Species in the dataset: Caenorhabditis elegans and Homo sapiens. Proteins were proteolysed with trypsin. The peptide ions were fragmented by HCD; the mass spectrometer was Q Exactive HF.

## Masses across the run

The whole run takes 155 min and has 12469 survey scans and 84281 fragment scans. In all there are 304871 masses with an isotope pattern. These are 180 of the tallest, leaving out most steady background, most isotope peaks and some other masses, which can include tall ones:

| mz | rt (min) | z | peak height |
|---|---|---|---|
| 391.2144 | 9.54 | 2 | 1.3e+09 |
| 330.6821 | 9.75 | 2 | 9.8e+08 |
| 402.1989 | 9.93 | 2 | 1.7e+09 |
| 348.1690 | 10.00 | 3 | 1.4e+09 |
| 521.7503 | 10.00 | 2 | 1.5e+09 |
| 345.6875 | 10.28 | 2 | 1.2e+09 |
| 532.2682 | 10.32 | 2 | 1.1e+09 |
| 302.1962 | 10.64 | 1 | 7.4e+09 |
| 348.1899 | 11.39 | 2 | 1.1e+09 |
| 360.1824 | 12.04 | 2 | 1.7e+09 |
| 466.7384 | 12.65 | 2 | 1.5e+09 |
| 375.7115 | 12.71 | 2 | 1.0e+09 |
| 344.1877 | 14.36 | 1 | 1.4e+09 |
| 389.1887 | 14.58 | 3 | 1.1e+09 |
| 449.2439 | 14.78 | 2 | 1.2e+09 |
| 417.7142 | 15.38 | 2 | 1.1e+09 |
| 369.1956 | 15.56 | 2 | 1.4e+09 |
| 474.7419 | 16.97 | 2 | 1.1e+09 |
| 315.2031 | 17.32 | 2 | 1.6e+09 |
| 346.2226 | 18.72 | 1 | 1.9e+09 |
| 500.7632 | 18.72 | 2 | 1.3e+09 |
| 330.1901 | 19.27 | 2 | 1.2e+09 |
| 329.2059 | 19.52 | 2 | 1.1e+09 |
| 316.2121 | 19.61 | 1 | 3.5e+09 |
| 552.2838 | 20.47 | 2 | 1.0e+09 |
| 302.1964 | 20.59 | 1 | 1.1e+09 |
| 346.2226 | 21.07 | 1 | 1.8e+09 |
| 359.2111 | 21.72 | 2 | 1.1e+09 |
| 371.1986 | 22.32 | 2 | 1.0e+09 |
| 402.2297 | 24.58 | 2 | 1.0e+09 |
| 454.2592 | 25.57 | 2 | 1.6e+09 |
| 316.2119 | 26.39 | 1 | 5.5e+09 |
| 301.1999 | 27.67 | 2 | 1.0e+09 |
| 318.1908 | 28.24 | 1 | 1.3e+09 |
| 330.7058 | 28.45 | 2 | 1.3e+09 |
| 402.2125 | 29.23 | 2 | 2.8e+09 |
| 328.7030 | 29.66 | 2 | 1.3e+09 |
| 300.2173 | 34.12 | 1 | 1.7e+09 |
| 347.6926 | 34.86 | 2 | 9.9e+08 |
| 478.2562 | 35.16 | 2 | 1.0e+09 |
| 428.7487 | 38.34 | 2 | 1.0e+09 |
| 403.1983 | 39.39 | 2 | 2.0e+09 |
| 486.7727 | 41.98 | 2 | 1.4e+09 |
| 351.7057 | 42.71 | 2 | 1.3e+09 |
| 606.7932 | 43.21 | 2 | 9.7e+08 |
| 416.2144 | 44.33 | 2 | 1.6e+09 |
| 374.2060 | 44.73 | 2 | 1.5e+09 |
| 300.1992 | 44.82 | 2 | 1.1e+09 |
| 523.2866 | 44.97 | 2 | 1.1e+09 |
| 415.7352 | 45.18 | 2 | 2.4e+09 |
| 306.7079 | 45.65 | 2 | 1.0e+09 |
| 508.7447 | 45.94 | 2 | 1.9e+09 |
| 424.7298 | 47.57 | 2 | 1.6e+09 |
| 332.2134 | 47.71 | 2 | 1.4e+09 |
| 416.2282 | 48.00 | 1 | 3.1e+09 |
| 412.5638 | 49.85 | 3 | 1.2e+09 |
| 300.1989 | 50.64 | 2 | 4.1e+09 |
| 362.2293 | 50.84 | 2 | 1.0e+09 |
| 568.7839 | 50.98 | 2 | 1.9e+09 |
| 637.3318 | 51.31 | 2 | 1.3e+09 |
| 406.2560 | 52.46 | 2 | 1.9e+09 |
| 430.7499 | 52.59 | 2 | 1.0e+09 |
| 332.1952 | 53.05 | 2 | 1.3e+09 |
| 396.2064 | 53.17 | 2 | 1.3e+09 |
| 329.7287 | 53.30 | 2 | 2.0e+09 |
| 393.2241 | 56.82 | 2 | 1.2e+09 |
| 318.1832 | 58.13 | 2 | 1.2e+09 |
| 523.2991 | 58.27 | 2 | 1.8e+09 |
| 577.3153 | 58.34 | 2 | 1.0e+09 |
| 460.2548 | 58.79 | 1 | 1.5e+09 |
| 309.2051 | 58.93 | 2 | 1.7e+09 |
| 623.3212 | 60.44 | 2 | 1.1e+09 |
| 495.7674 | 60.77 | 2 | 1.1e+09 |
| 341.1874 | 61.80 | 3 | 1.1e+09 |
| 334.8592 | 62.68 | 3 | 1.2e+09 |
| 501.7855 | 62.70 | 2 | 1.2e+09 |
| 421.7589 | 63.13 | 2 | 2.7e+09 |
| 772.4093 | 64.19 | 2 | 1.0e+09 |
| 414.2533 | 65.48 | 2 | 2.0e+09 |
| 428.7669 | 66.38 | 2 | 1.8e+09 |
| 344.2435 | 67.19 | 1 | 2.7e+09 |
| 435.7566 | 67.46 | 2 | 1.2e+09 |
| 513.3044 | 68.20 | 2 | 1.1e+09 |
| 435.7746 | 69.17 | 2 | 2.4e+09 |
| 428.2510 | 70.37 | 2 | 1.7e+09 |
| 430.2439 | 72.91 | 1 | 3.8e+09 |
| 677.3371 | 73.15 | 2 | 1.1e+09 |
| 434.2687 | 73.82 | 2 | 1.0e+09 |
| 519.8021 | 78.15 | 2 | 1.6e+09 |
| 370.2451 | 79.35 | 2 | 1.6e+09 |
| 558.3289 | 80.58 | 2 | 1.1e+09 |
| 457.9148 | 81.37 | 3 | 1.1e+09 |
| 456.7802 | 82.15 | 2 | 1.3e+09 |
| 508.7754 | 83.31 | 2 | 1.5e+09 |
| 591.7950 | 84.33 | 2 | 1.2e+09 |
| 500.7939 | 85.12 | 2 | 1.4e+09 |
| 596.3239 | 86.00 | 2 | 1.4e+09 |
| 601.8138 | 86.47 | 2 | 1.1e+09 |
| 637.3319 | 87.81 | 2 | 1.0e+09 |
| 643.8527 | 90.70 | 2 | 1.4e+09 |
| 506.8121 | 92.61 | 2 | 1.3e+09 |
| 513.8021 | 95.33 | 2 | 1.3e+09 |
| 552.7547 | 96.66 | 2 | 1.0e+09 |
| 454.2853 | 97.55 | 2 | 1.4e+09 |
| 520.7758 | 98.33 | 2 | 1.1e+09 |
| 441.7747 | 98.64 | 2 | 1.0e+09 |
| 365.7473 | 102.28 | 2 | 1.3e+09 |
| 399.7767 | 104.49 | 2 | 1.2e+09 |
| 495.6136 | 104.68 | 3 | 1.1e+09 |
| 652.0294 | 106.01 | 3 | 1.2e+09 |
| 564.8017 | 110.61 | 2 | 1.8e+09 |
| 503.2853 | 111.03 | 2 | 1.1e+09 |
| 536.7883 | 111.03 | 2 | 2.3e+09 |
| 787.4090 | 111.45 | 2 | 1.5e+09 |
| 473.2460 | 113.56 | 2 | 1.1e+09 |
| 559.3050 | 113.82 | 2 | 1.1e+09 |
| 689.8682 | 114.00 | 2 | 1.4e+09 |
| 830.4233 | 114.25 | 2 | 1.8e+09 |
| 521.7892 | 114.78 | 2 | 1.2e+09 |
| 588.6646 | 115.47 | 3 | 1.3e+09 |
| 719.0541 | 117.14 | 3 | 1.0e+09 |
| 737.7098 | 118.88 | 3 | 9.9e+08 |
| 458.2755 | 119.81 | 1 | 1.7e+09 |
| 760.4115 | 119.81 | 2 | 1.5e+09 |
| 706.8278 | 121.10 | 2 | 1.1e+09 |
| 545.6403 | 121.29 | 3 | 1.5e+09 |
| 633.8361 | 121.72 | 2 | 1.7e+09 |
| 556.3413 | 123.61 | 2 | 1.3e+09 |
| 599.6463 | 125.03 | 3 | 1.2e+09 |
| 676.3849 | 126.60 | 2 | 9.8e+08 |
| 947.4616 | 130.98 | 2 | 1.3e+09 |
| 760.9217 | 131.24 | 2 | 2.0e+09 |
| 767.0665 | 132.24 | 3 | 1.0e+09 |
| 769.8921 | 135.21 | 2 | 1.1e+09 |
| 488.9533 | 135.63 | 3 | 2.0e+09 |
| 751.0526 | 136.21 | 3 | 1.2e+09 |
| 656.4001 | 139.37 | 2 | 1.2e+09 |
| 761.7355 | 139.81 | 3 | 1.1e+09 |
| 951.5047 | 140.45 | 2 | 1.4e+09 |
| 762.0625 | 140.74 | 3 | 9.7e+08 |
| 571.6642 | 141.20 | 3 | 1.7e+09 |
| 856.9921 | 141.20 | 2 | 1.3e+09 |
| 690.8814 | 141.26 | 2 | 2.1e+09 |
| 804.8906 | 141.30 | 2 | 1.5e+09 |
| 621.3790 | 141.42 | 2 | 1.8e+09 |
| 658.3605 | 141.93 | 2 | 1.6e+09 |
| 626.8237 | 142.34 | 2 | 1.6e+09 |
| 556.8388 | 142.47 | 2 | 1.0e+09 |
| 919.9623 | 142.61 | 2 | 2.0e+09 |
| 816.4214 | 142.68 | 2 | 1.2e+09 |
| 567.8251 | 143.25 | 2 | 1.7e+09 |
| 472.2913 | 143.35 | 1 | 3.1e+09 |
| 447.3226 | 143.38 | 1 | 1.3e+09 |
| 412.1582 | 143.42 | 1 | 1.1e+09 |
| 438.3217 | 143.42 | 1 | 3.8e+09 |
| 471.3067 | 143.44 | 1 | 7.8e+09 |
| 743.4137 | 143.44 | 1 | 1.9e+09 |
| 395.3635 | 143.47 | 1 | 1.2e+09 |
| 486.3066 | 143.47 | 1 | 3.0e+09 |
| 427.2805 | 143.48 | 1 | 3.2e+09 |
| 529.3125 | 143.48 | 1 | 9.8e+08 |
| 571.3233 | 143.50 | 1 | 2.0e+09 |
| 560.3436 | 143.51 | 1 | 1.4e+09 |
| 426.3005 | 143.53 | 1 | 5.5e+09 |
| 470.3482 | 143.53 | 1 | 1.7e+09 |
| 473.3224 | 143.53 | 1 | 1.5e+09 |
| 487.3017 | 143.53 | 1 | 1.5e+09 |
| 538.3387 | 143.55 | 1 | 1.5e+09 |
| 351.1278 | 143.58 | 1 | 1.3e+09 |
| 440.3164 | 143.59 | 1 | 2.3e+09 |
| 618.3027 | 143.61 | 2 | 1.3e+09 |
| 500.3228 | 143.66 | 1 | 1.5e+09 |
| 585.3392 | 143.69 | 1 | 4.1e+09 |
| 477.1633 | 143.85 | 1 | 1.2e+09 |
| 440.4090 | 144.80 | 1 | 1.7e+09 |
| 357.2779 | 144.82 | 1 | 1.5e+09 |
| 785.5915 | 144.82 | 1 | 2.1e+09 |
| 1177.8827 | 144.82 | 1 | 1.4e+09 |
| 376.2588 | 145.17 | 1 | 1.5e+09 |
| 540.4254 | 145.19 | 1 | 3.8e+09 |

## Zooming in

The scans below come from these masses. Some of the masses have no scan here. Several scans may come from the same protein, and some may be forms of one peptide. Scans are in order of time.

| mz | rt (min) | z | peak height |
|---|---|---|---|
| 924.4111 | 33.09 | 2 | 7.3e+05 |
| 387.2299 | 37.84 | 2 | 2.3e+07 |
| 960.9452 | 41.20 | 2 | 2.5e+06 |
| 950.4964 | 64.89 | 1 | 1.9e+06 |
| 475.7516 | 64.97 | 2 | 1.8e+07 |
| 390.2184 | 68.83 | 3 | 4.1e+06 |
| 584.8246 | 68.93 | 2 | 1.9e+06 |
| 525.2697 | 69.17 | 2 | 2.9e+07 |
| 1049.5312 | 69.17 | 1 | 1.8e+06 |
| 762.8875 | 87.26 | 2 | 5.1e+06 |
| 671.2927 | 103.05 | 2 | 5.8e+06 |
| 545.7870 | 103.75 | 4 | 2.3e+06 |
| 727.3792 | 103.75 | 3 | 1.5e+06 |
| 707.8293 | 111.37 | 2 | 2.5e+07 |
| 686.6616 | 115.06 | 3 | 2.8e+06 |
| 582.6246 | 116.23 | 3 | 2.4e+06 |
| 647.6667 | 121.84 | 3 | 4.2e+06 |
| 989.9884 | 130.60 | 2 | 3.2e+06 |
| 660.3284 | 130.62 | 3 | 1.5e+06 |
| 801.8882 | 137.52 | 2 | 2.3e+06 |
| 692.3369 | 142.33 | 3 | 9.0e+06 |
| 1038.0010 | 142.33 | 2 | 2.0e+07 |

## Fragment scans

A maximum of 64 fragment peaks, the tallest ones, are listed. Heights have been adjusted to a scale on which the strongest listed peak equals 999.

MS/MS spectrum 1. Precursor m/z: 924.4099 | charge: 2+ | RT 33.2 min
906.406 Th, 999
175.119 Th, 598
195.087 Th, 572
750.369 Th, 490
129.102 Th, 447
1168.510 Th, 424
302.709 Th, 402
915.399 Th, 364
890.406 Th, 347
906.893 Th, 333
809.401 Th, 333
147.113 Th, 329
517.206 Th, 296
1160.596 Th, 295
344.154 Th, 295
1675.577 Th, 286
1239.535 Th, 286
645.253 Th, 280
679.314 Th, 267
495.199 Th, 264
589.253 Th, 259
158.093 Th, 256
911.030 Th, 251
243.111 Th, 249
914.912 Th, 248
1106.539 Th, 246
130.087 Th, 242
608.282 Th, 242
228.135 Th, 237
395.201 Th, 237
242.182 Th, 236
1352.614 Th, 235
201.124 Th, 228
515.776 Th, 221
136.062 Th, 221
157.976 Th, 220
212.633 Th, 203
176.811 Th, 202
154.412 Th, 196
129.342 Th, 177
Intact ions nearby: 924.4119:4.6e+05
Ions assigned: 175.12 [y1] | 195.09 [b2] | 750.37 [y8] | 1168.51 [y12] | 915.40 [parent-NH3²⁺] | 1239.54 [y13] | 679.31 [b7] | 495.20 [b5] | 158.09 [y1-NH3] | 914.91 [parent-H2O²⁺] | 608.28 [b6] | 1352.61 [y14]
ID: HGQGDLASTDDSGVSSASR picked at isotope +1
Confidence: fairly high
Lower-ranked matches: n/a
Source protein: NOT2/NOT3/NOT5 C-terminal domain-containing protein (tag-153, H2L031)

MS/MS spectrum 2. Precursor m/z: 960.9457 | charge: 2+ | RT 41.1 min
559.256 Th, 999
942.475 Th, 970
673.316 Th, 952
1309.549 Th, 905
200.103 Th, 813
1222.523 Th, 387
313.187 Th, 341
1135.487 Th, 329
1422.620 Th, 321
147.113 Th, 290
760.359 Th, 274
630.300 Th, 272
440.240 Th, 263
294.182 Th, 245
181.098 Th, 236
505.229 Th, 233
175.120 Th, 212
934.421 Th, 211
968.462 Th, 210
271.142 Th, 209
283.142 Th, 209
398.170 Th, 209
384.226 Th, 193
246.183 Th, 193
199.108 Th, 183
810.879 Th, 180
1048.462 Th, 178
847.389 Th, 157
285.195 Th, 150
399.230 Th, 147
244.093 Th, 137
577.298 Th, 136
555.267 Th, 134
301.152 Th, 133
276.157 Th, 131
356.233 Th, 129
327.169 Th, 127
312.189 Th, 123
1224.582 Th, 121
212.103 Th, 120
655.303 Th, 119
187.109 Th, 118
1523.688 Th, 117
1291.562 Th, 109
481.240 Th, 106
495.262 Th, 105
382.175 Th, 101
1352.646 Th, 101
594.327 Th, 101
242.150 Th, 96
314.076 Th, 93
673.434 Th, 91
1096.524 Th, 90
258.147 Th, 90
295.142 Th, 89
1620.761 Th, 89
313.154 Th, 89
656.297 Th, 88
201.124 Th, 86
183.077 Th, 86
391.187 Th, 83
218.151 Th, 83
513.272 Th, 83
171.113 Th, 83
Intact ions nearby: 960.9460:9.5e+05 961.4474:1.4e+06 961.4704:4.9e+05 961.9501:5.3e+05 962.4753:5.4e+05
Ions assigned: 673.32 [y6] | 1309.55 [y13] | 1222.52 [y12] | 1135.49 [y11] | 1422.62 [y14] | 147.11 [y1] | 760.36 [y7] | 181.10 [int PT-H2O] | 505.23 [y4] | 934.42 [y9] | 283.14 [b3-H2O] | 398.17 [int PAND] | 199.11 [int PT] | 810.88 [y16²⁺] | 1048.46 [y10] | 847.39 [y8] | 301.15 [b3] | 276.16 [y2] | 212.10 [int NP] | 655.30 [y6-H2O] | 187.11 [b2] | 1523.69 [y15] | 1291.56 [y13-H2O] | 481.24 [b5-H2O] | 594.33 [b6-H2O] | 258.15 [y2-H2O] | 295.14 [int NPT-H2O] | 1620.76 [y16] | 313.15 [int NPT] | 656.30 [y6-NH3] | 201.12 [int LS] | 391.19 [y3] | 171.11 [int PT-CO]
ID: VSNPTLSSSNSSSPANDEK
Confidence: high
Lower-ranked matches: n/a
Source protein: NOT2/NOT3/NOT5 C-terminal domain-containing protein (tag-153, H2L031)

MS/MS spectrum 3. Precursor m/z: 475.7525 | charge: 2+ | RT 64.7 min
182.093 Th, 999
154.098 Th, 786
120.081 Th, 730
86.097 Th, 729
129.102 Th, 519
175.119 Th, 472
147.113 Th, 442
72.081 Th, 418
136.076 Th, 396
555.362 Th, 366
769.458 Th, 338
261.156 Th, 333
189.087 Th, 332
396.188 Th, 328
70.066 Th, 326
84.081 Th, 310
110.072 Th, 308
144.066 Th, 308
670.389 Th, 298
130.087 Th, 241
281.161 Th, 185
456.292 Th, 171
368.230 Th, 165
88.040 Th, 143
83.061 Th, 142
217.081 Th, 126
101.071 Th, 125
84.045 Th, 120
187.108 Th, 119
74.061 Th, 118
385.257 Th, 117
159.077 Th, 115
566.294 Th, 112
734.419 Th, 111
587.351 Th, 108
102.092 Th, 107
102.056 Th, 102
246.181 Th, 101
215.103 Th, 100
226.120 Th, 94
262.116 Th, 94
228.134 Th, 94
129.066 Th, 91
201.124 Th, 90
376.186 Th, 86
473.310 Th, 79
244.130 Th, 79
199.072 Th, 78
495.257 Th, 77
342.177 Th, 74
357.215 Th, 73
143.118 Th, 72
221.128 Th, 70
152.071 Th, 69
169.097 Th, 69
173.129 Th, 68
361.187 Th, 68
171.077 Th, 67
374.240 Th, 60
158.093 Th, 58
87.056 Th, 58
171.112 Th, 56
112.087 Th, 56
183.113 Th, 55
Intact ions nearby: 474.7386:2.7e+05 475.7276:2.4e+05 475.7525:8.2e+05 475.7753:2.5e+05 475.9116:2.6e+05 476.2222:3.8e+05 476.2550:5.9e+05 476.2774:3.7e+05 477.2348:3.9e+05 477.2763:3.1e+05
Ions assigned: 120.08 [Imm-F] | 129.10 [y1-H2O] | 147.11 [y1] | 72.08 [Imm-V] | 189.09 [a2] | 84.08 [Imm-K-NH3] | 130.09 [y1-NH3] | 88.04 [a1] | 217.08 [b2] | 101.07 [Imm-Q] | 84.05 [Imm-Q-NH3] | 74.06 [Imm-T] | 734.42 [y6] | 587.35 [y5] | 246.18 [y2] | 473.31 [y4] | 199.07 [b2-H2O] | 342.18 [int NVQ] | 357.22 [y3-NH3] | 361.19 [int FNV] | 374.24 [y3] | 87.06 [Imm-N]
ID: DTFNVQVK
Confidence: high
Lower-ranked matches: n/a
Source protein: Glucosidase II subunit alpha (aagr-3, Q9U3F8)

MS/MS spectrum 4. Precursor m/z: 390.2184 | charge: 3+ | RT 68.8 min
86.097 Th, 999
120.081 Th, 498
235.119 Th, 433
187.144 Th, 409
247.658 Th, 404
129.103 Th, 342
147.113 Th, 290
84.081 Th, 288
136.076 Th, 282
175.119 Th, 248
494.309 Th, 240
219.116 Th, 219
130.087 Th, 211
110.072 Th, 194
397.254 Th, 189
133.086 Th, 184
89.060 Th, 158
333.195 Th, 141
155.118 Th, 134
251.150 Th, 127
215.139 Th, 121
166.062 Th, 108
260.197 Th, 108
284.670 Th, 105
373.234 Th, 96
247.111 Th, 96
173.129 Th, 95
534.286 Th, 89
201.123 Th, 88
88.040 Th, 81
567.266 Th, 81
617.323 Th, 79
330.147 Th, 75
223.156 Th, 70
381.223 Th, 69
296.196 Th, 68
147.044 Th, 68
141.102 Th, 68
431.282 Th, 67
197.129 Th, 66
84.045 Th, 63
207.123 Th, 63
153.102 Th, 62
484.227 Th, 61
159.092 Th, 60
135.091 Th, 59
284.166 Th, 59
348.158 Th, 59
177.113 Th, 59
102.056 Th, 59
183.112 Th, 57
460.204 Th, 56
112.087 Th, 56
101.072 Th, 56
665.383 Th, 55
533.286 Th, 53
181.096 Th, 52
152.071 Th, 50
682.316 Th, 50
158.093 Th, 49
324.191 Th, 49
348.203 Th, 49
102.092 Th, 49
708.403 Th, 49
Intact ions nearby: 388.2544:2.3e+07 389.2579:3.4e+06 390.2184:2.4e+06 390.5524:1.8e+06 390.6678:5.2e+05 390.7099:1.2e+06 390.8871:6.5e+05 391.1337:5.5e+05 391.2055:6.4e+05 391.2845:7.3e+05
Ions assigned: 86.10 [Imm-L/I] | 247.66 [y4²⁺] | 129.10 [y1-H2O] | 147.11 [y1] | 84.08 [Imm-K-NH3] | 494.31 [y4] | 219.12 [a2] | 130.09 [y1-NH3] | 110.07 [Imm-H] | 397.25 [y3] | 260.20 [y2] | 247.11 [b2] | 88.04 [Imm-D] | 330.15 [b3-H2O] | 348.16 [b3] | 183.11 [b2-CH4SO] | 348.20 [int PHI] | 708.40 [y6]
ID: M(+15.99)VTIVDPHIK
Confidence: high
Lower-ranked matches: n/a
Source protein: Glucosidase II subunit alpha (aagr-3, Q9U3F8)

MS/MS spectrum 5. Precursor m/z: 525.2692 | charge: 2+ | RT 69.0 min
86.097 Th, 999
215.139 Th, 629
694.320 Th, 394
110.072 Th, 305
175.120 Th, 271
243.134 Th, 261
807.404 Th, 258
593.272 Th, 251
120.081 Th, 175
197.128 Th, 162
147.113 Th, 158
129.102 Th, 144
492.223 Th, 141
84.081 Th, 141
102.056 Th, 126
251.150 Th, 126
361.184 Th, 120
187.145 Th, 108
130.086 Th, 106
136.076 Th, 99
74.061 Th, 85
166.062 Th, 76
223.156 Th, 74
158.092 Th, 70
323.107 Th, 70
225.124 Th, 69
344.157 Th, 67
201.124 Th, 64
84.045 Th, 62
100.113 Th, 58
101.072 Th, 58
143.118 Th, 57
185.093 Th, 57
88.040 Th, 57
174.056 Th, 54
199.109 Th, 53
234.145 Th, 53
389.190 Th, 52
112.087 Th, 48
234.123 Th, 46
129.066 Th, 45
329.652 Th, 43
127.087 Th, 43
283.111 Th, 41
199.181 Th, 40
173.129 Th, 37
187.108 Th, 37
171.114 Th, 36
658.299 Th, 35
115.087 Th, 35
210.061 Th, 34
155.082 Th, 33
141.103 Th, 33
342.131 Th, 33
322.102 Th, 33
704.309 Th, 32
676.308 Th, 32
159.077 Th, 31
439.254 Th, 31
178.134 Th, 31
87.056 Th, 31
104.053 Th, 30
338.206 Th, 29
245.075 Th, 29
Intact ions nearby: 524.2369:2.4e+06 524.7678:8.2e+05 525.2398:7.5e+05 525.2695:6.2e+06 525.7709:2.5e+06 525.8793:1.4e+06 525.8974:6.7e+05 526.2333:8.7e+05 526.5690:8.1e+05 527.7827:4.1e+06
Ions assigned: 86.10 [Imm-L/I] | 215.14 [a2] | 694.32 [y6] | 175.12 [y1] | 243.13 [b2] | 807.40 [y7] | 593.27 [y5] | 492.22 [y4] | 102.06 [a1] | 361.18 [y3] | 74.06 [Imm-T] | 158.09 [y1-NH3] | 225.12 [b2-H2O] | 344.16 [y3-NH3] | 84.05 [Imm-E-H2O] | 112.09 [Imm-R-NH3] | 676.31 [y6-H2O] | 439.25 [b4-H2O] | 104.05 [Imm-M] | 338.21 [b3-H2O]
ID: ELLTTMGER
Confidence: high
Lower-ranked matches: n/a
Source protein: Myosin regulatory light chain (mlc-4, Q09510)

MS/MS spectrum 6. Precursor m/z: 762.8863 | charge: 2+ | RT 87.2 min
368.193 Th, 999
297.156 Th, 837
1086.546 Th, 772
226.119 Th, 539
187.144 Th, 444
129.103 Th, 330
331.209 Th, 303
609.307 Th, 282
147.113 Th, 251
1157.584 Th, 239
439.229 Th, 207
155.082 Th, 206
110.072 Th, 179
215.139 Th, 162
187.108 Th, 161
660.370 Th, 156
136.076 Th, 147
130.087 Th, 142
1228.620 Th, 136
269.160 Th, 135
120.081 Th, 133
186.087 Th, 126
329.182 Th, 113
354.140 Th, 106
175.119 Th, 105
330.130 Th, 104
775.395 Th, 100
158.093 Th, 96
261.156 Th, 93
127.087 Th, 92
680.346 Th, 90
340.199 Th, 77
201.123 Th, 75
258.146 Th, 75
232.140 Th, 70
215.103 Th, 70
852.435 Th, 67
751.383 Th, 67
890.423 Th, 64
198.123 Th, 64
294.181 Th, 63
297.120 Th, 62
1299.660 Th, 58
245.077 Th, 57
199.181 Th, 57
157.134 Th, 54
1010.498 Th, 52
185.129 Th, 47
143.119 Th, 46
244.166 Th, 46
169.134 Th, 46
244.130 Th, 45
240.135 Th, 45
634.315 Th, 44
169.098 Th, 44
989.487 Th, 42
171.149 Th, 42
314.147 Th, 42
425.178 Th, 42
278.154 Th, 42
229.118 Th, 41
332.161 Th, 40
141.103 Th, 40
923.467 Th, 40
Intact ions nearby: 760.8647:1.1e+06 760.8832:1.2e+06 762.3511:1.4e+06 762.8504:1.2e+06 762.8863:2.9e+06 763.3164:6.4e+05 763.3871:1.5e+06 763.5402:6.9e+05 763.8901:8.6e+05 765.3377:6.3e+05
Ions assigned: 226.12 [int ATA-H2O] | 187.14 [a2] | 129.10 [y1-H2O] | 609.31 [y5] | 147.11 [y1] | 215.14 [b2] | 130.09 [y1-NH3] | 120.08 [Imm-F] | 329.18 [b3] | 680.35 [y6] | 852.44 [y8] | 751.38 [y7] | 1010.50 [y10] | 244.13 [int ATA] | 240.14 [int AAP] | 278.15 [y2] | 332.16 [int PSF] | 923.47 [y9]
ID: TINANSATAAPSFMK picked at isotope +1
Confidence: high
Lower-ranked matches: n/a
Source protein: NOT2/NOT3/NOT5 C-terminal domain-containing protein (tag-153, H2L031)

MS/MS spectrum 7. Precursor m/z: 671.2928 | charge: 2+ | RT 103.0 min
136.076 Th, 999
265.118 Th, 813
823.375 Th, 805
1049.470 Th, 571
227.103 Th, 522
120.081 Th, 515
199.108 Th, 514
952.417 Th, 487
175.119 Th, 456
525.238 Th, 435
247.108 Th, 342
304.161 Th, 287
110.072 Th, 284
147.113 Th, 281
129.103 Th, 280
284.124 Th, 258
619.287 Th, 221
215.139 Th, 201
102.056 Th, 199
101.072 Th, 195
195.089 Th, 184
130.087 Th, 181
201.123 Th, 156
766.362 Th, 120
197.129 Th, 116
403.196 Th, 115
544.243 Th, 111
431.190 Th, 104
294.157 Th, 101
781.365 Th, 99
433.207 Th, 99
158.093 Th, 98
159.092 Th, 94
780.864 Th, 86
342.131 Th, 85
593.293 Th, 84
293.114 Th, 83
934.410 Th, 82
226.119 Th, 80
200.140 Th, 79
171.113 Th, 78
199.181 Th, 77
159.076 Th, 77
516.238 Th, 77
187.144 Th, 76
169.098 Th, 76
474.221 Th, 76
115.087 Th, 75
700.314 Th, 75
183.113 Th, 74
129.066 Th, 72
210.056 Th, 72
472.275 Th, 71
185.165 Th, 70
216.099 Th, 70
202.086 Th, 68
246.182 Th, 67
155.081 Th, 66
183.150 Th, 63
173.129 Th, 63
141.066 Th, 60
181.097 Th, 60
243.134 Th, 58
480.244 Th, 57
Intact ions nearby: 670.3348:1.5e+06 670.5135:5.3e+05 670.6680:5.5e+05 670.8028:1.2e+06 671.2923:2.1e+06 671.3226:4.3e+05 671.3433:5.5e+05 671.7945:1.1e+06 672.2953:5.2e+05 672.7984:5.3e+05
Ions assigned: 136.08 [Imm-Y] | 265.12 [a2] | 823.38 [y6] | 1049.47 [y8] | 227.10 [int PE] | 120.08 [Imm-F] | 199.11 [int PE-CO] | 952.42 [y7] | 175.12 [y1] | 525.24 [y8²⁺] | 304.16 [y2] | 284.12 [int PEG] | 619.29 [y4] | 102.06 [a1] | 431.19 [int PEGF] | 433.21 [y3] | 158.09 [y1-NH3] | 159.09 [Imm-W] | 293.11 [b2] | 934.41 [y7-H2O] | 516.24 [y8-H2O²⁺]
ID: EYPEGFWEER
Confidence: high
Lower-ranked matches: n/a
Source protein: Glucosidase II subunit alpha (aagr-3, Q9U3F8)

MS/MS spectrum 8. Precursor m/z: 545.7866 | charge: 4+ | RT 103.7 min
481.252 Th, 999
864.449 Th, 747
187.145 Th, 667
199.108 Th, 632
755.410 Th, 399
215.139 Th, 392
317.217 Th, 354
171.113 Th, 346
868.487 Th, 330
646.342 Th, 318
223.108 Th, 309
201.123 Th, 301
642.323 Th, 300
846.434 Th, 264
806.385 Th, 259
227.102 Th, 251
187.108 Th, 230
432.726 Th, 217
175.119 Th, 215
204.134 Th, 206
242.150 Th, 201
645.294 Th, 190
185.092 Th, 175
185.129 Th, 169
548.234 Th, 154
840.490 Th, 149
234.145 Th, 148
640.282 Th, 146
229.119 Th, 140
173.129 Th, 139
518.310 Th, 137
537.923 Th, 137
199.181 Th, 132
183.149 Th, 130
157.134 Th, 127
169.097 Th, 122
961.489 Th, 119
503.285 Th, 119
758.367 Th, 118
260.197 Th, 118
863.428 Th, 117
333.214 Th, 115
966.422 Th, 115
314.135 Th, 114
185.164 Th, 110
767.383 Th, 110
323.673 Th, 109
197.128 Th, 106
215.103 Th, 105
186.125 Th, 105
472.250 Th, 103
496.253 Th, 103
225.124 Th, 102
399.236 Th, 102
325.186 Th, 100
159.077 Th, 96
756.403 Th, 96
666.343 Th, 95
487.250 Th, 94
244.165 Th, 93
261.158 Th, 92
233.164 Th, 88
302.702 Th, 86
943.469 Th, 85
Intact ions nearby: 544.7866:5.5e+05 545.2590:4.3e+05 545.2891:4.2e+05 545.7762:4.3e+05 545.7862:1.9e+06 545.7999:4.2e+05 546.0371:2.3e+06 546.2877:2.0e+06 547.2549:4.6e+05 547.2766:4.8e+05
Ions assigned: 646.34 [y6] | 806.39 [y14²⁺] | 242.15 [b2] | 840.49 [b8] | 234.15 [y2] | 537.92 [y14³⁺] | 961.49 [y17-NH3²⁺] | 333.21 [y3] | 323.67 [y6²⁺] | 225.12 [b2-NH3] | 325.19 [b3-H2O]
ID: IQTILPSSHC(+57.02)IFHPTDVSK
Confidence: fairly high
Lower-ranked matches: n/a
Source protein: NOT2/NOT3/NOT5 C-terminal domain-containing protein (tag-153, H2L031)

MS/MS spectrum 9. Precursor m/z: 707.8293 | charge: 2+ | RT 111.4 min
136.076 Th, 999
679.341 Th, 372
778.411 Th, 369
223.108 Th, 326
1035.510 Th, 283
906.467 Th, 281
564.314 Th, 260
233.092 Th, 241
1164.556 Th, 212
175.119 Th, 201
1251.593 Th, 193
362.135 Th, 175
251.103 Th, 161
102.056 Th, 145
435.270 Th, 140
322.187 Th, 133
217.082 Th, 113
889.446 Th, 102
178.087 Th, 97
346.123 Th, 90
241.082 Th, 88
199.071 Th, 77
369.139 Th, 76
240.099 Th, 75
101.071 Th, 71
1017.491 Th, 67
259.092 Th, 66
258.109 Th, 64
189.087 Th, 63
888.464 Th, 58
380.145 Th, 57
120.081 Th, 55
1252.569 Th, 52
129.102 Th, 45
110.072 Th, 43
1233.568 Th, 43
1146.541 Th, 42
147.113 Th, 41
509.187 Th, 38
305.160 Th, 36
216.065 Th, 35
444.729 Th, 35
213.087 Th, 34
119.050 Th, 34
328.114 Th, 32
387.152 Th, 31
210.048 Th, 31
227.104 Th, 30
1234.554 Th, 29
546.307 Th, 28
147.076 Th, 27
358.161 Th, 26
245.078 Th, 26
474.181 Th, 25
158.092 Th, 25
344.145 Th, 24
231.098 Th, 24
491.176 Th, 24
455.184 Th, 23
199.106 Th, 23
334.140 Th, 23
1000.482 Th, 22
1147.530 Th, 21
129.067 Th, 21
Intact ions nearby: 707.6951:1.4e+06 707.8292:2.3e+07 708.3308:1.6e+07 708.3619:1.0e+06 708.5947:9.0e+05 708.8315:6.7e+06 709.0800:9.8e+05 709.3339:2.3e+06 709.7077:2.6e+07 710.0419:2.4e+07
Ions assigned: 136.08 [Imm-Y] | 679.34 [y5] | 778.41 [y6] | 223.11 [a2] | 1035.51 [y8] | 906.47 [y7] | 564.31 [y4] | 233.09 [b2-H2O] | 1164.56 [y9] | 175.12 [y1] | 1251.59 [y10] | 362.14 [b3-H2O] | 251.10 [b2] | 102.06 [Imm-E] | 435.27 [y3] | 322.19 [y2] | 217.08 [int SE] | 889.45 [y7-NH3] | 346.12 [int SEE] | 241.08 [int EE-H2O] | 199.07 [int SE-H2O] | 369.14 [int EEQ-H2O] | 240.10 [int EQ-H2O] | 101.07 [Imm-Q] | 1017.49 [y8-H2O] | 259.09 [int EE] | 258.11 [int EQ] | 189.09 [int SE-CO] | 888.46 [y7-H2O] | 380.15 [b3] | 120.08 [Imm-F] | 1233.57 [y10-H2O] | 1146.54 [y9-H2O] | 509.19 [b4] | 305.16 [y2-NH3] | 444.73 [y7-H2O²⁺] | 328.11 [int SEE-H2O] | 387.15 [int EEQ] | 1234.55 [y10-NH3] | 546.31 [y4-H2O] | 358.16 [int DEL] | 245.08 [int DE] | 474.18 [int SEEQ] | 158.09 [y1-NH3] | 344.15 [int VDE] | 231.10 [int EE-CO] | 491.18 [b4-H2O] | 1147.53 [y9-NH3]
ID: YSEEQVDELFR
Confidence: high
Lower-ranked matches: n/a
Source protein: Myosin regulatory light chain (mlc-4, Q09510)

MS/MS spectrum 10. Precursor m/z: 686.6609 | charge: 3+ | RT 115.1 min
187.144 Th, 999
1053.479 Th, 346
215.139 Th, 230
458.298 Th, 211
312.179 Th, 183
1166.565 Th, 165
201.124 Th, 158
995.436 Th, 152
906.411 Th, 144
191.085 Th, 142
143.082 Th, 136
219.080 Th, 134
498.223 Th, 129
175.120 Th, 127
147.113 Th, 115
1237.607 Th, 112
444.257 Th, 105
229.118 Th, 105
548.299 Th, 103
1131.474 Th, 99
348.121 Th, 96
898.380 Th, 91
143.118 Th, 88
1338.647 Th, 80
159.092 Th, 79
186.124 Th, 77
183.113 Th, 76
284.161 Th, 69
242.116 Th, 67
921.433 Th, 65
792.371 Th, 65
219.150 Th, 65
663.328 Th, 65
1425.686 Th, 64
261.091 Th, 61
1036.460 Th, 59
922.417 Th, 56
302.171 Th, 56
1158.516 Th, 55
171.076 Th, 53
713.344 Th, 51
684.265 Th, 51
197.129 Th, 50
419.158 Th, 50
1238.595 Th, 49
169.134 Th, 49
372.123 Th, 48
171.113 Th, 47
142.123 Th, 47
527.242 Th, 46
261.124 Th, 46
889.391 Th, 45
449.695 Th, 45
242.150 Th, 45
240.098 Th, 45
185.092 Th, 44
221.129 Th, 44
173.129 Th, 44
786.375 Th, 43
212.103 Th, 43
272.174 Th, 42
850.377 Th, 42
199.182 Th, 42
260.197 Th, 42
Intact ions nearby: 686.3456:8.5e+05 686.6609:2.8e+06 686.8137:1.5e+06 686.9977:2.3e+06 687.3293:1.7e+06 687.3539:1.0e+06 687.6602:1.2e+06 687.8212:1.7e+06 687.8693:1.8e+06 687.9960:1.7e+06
Ions assigned: 187.14 [a2] | 1053.48 [y8] | 215.14 [b2] | 1166.57 [y9] | 201.12 [int LS] | 906.41 [y7] | 191.09 [int SM-CO] | 219.08 [int SM] | 147.11 [y1] | 1237.61 [y10] | 548.30 [y4] | 348.12 [int SME] | 1338.65 [y11] | 183.11 [int LS-H2O] | 284.16 [b3-H2O] | 792.37 [y6] | 663.33 [y5] | 1425.69 [y12] | 261.09 [int ME] | 1036.46 [y8-NH3] | 922.42 [y16²⁺] | 302.17 [b3] | 713.34 [y12²⁺] | 197.13 [b2-H2O] | 419.16 [int SMEA] | 527.24 [y8²⁺] | 889.39 [y7-NH3] | 173.13 [int LS-CO]
ID: TLSMEASTAIFNEDMNRK
Confidence: high
Lower-ranked matches: n/a
Source protein: Mitochondrial Ribosomal Protein, Small (mrps-21, Q9GYI2)

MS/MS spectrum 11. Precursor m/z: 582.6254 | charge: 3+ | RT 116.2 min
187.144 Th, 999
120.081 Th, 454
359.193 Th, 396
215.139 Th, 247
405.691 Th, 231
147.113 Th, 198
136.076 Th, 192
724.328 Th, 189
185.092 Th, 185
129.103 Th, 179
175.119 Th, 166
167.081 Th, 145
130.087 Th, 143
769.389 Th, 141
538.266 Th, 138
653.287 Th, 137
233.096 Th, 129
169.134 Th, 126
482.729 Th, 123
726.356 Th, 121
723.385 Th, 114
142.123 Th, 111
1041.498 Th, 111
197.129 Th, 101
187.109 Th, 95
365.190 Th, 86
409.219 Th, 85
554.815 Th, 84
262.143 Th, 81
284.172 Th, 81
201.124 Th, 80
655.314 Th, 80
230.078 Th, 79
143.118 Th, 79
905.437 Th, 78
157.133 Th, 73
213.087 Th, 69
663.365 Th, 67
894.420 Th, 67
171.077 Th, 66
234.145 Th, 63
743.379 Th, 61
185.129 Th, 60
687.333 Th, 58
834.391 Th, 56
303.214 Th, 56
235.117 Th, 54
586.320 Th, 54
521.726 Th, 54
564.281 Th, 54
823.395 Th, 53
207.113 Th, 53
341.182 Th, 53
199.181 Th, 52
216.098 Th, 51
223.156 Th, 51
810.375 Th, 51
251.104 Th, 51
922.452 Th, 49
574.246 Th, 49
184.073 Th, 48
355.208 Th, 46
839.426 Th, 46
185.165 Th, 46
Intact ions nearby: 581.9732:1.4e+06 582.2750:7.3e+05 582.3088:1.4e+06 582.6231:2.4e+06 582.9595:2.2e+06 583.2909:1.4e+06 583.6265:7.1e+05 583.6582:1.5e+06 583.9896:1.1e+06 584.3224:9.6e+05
Ions assigned: 187.14 [a2] | 120.08 [Imm-F] | 359.19 [y3] | 215.14 [b2] | 147.11 [y1] | 129.10 [y1-H2O] | 130.09 [y1-NH3] | 723.39 [y6] | 197.13 [b2-H2O] | 262.14 [y2] | 586.32 [y5] | 341.18 [y3-H2O]
ID: TLQSSFDMLHNIPDK
Confidence: fairly high
Lower-ranked matches: n/a
Source protein: NOT2/NOT3/NOT5 C-terminal domain-containing protein (tag-153, H2L031)

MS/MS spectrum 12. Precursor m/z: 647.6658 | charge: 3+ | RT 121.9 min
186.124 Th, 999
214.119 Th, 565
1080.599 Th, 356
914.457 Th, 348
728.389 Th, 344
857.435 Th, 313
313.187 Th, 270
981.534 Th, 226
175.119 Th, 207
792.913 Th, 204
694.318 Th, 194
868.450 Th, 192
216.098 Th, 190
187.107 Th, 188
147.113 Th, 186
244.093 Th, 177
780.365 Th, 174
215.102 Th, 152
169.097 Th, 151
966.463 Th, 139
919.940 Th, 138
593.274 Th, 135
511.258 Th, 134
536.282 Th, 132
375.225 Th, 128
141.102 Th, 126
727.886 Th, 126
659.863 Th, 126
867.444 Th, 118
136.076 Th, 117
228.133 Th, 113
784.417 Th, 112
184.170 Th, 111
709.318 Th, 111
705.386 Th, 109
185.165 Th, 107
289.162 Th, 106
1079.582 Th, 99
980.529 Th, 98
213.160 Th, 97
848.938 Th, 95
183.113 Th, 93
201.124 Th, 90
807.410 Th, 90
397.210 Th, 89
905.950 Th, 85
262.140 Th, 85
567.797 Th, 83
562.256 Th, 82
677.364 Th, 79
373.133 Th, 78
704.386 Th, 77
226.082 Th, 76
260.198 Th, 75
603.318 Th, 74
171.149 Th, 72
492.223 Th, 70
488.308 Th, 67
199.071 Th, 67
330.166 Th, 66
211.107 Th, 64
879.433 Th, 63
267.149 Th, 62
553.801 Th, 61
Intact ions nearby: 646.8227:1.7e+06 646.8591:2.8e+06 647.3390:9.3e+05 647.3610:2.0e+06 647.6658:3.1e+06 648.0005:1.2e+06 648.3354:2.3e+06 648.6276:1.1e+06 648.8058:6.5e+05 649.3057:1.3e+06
Against scan 5, this peptide measures about 891.45 Da heavier. The peaks in common include scan 5's y1, y4, y5, y6 and y7.
Ions assigned: 914.46 [y15²⁺] | 728.39 [y12²⁺] | 857.44 [y14²⁺] | 175.12 [y1] | 792.91 [y13²⁺] | 694.32 [y6] | 593.27 [y5] | 511.26 [b8²⁺] | 659.86 [y11²⁺] | 228.13 [b2] | 807.41 [y7] | 905.95 [y15-NH3²⁺] | 567.80 [b9²⁺] | 373.13 [int NEE] | 603.32 [y10²⁺] | 492.22 [y4] | 211.11 [b2-NH3]
ID: LNEEHLRELLTTMGER
Confidence: high
Lower-ranked matches: n/a
Source protein: Myosin regulatory light chain (mlc-4, Q09510)
Likely co-fragmented peptide: DVLSVAFSADNR/2 at m/z 647.33, with 215.10 [b2] | 289.16 [y2] | 562.26 [y5] | 780.37 [y7] | 879.43 [y8] | 966.46 [y9]

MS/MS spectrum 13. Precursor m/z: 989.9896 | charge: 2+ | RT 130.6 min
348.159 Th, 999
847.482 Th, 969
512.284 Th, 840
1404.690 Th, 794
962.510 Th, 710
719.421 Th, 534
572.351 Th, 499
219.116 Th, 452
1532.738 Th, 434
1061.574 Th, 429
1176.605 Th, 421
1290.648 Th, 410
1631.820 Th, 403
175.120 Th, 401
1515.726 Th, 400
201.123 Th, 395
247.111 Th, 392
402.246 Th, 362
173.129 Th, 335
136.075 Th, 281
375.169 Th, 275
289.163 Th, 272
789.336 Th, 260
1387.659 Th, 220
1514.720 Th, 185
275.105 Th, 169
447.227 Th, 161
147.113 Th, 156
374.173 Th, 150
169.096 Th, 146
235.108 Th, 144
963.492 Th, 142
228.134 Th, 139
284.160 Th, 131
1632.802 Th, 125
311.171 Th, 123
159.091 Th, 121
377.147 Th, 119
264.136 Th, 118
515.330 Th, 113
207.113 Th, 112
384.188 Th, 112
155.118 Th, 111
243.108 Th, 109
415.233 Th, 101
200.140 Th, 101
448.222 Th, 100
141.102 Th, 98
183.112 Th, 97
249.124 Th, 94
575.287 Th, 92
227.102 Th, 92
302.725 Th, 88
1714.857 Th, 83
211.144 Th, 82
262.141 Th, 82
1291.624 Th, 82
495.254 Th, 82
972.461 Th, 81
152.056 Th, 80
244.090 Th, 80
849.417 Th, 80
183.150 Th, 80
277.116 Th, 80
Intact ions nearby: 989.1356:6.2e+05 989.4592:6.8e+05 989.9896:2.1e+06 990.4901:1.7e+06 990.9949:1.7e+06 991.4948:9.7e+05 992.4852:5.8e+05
Ions assigned: 348.16 [b3] | 847.48 [y8] | 1404.69 [y13] | 962.51 [y9] | 719.42 [y6] | 572.35 [y5] | 219.12 [int VM(+15.99)-CO] | 1532.74 [y14] | 1061.57 [y10] | 1176.61 [y11] | 1290.65 [y12] | 1631.82 [y15] | 175.12 [y1] | 1515.73 [y14-NH3] | 201.12 [b2] | 247.11 [int VM(+15.99)] | 402.25 [y3] | 173.13 [a2] | 375.17 [int M(+15.99)VQ] | 289.16 [y2] | 1387.66 [y13-NH3] | 447.23 [b4] | 228.13 [int VQ] | 284.16 [b3-CH4SO] | 515.33 [y4] | 243.11 [int QN] | 200.14 [int VQ-CO] | 183.11 [b2-H2O] | 575.29 [b5] | 1714.86 [y16-CH4SO]
ID: TVM(+15.99)VQNNDVDGAFGLLNR
Confidence: high
Lower-ranked matches: n/a
Source protein: Mitochondrial Ribosomal Protein, Small (mrps-21, Q9GYI2)

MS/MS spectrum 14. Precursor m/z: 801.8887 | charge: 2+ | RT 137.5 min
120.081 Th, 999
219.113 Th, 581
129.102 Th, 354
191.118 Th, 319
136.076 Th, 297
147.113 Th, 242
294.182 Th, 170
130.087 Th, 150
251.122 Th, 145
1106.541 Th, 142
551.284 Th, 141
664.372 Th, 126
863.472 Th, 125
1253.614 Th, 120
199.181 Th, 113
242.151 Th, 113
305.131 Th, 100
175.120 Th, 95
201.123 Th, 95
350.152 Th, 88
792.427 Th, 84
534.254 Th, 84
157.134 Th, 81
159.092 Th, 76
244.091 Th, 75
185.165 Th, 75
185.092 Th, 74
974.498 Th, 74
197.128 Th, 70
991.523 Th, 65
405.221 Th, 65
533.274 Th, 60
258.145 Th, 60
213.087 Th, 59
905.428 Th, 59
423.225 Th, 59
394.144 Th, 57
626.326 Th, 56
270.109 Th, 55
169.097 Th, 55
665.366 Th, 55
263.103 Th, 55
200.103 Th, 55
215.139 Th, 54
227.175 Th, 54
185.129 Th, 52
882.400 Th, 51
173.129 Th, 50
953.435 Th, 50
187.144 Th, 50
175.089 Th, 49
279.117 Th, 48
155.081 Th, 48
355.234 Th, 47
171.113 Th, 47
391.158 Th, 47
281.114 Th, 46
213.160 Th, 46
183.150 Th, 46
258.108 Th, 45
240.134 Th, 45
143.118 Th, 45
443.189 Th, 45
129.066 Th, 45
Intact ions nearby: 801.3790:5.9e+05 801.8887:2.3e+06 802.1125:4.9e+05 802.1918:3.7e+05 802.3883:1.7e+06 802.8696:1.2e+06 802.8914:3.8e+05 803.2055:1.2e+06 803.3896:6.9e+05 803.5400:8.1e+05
Ions assigned: 120.08 [Imm-F] | 219.11 [b2] | 129.10 [y1-H2O] | 191.12 [a2] | 147.11 [y1] | 294.18 [y2] | 130.09 [y1-NH3] | 251.12 [int MF-CO] | 1106.54 [y9] | 551.28 [y4] | 664.37 [y5] | 863.47 [y7] | 1253.61 [y10] | 242.15 [int QI] | 350.15 [b3] | 792.43 [y6] | 534.25 [y4-NH3] | 244.09 [int DQ] | 974.50 [y8-NH3] | 991.52 [y8] | 533.27 [y4-H2O] | 423.23 [y3] | 394.14 [int MFD] | 263.10 [int FD] | 200.10 [int QA] | 279.12 [int MF] | 258.11 [int QE] | 443.19 [int DQAQ]
ID: FAMFDQAQIQEFK
Confidence: high
Lower-ranked matches: n/a
Source protein: Myosin regulatory light chain (mlc-4, Q09510)

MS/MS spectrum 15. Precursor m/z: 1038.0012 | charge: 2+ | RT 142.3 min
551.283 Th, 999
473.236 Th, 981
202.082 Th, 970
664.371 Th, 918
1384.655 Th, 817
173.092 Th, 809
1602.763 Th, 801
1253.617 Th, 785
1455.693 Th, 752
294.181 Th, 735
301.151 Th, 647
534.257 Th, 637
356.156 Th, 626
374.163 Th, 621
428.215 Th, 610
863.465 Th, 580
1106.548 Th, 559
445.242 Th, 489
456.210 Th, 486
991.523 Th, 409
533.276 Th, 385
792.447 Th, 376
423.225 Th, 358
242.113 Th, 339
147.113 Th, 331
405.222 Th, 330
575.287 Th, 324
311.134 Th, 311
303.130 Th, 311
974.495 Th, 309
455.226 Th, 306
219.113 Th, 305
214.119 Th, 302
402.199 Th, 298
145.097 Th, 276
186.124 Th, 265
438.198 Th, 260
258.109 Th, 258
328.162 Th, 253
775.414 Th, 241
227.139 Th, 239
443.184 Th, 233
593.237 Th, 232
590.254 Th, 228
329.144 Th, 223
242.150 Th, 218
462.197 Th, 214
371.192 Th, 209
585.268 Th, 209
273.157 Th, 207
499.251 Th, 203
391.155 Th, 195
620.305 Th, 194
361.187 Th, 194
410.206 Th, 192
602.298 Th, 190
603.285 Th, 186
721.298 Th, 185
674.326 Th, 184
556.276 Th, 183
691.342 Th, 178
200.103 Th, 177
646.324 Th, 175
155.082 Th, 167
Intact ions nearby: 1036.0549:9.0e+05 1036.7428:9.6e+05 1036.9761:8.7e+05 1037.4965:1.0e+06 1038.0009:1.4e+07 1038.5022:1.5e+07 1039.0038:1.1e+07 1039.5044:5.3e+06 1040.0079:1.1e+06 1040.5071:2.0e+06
Relative to scan 14, the neutral mass is about 472.22 Da heavier. Recurring here: scan 14's y2, y3, y4, y5, y7, y8, y9 and y10. Shifted by that mass: scan 14's b2 to 691.34 (b7 here).
Ions assigned: 551.28 [y4] | 473.24 [b5] | 202.08 [int SN] | 664.37 [y5] | 1384.66 [y11] | 173.09 [b2] | 1602.76 [y13] | 1253.62 [y10] | 1455.69 [y12] | 294.18 [y2] | 301.15 [int SNV] | 534.26 [y4-NH3] | 356.16 [b4-H2O] | 863.47 [y7] | 1106.55 [y9] | 445.24 [a5] | 456.21 [b5-NH3] | 991.52 [y8] | 533.28 [y4-H2O] | 423.23 [y3] | 242.11 [b3-H2O] | 147.11 [y1] | 303.13 [int TSN] | 974.50 [y8-NH3] | 455.23 [b5-H2O] | 219.11 [int FA] | 214.12 [int NV] | 402.20 [int TSNV] | 145.10 [a2] | 186.12 [int NV-CO] | 258.11 [int QE] | 328.16 [int QAQ] | 242.15 [int QI] | 462.20 [int FDQA] | 371.19 [int IQE] | 499.25 [int QIQE] | 620.31 [b6] | 361.19 [int NVF] | 602.30 [b6-H2O] | 691.34 [b7] | 200.10 [int QA] | 155.08 [b2-H2O]
ID: ATSNVFAMFDQAQIQEFK
Confidence: high
Lower-ranked matches: n/a
Source protein: Myosin regulatory light chain (mlc-4, Q09510)

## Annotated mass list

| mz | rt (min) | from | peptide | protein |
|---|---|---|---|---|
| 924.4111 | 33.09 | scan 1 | HGQGDLASTDDSGVSSASR picked at isotope +1 | tag-153 |
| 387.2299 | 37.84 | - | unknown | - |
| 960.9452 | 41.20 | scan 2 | VSNPTLSSSNSSSPANDEK | tag-153 |
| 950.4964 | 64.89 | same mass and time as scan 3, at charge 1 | DTFNVQVK | aagr-3 |
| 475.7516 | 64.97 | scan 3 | DTFNVQVK | aagr-3 |
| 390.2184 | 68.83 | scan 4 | M(+15.99)VTIVDPHIK | aagr-3 |
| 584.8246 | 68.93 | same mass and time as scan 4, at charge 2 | M(+15.99)VTIVDPHIK | aagr-3 |
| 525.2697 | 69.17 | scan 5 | ELLTTMGER | mlc-4 |
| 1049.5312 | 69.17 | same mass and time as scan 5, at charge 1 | ELLTTMGER | mlc-4 |
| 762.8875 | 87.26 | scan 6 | TINANSATAAPSFMK picked at isotope +1 | tag-153 |
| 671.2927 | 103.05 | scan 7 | EYPEGFWEER | aagr-3 |
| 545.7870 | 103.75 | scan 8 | IQTILPSSHC(+57.02)IFHPTDVSK | tag-153 |
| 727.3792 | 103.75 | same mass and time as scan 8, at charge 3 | IQTILPSSHC(+57.02)IFHPTDVSK | tag-153 |
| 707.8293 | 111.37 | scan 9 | YSEEQVDELFR | mlc-4 |
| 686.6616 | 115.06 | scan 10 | TLSMEASTAIFNEDMNRK | mrps-21 |
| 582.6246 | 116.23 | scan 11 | TLQSSFDMLHNIPDK | tag-153 |
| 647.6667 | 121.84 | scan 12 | LNEEHLRELLTTMGER | mlc-4 |
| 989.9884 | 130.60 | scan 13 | TVM(+15.99)VQNNDVDGAFGLLNR | mrps-21 |
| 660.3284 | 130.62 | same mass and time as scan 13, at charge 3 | TVM(+15.99)VQNNDVDGAFGLLNR | mrps-21 |
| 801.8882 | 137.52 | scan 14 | FAMFDQAQIQEFK | mlc-4 |
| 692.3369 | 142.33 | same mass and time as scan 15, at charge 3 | ATSNVFAMFDQAQIQEFK | mlc-4 |
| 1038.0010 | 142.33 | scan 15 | ATSNVFAMFDQAQIQEFK | mlc-4 |

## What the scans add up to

- Scans 1, 2, 6, 8 and 11: 5 peptides of NOT2/NOT3/NOT5 C-terminal domain-containing protein (tag-153, H2L031). These scans cover residues 144-162, 243-257, 274-292, 334-352 and 470-484 of its 733 residues.
- Scans 3, 4 and 7: 3 peptides of Glucosidase II subunit alpha (aagr-3, Q9U3F8). These scans cover residues 178-187, 423-432 and 721-728 of its 910 residues.
- Scans 5, 9, 12, 14 and 15: 5 peptides of Myosin regulatory light chain (mlc-4, Q09510). These scans cover residues 16-33 and 118-144 of its 172 residues.
- Scans 10 and 13: 2 peptides of Mitochondrial Ribosomal Protein, Small (mrps-21, Q9GYI2). These scans cover residues 34-51 and 77-94 of its 113 residues.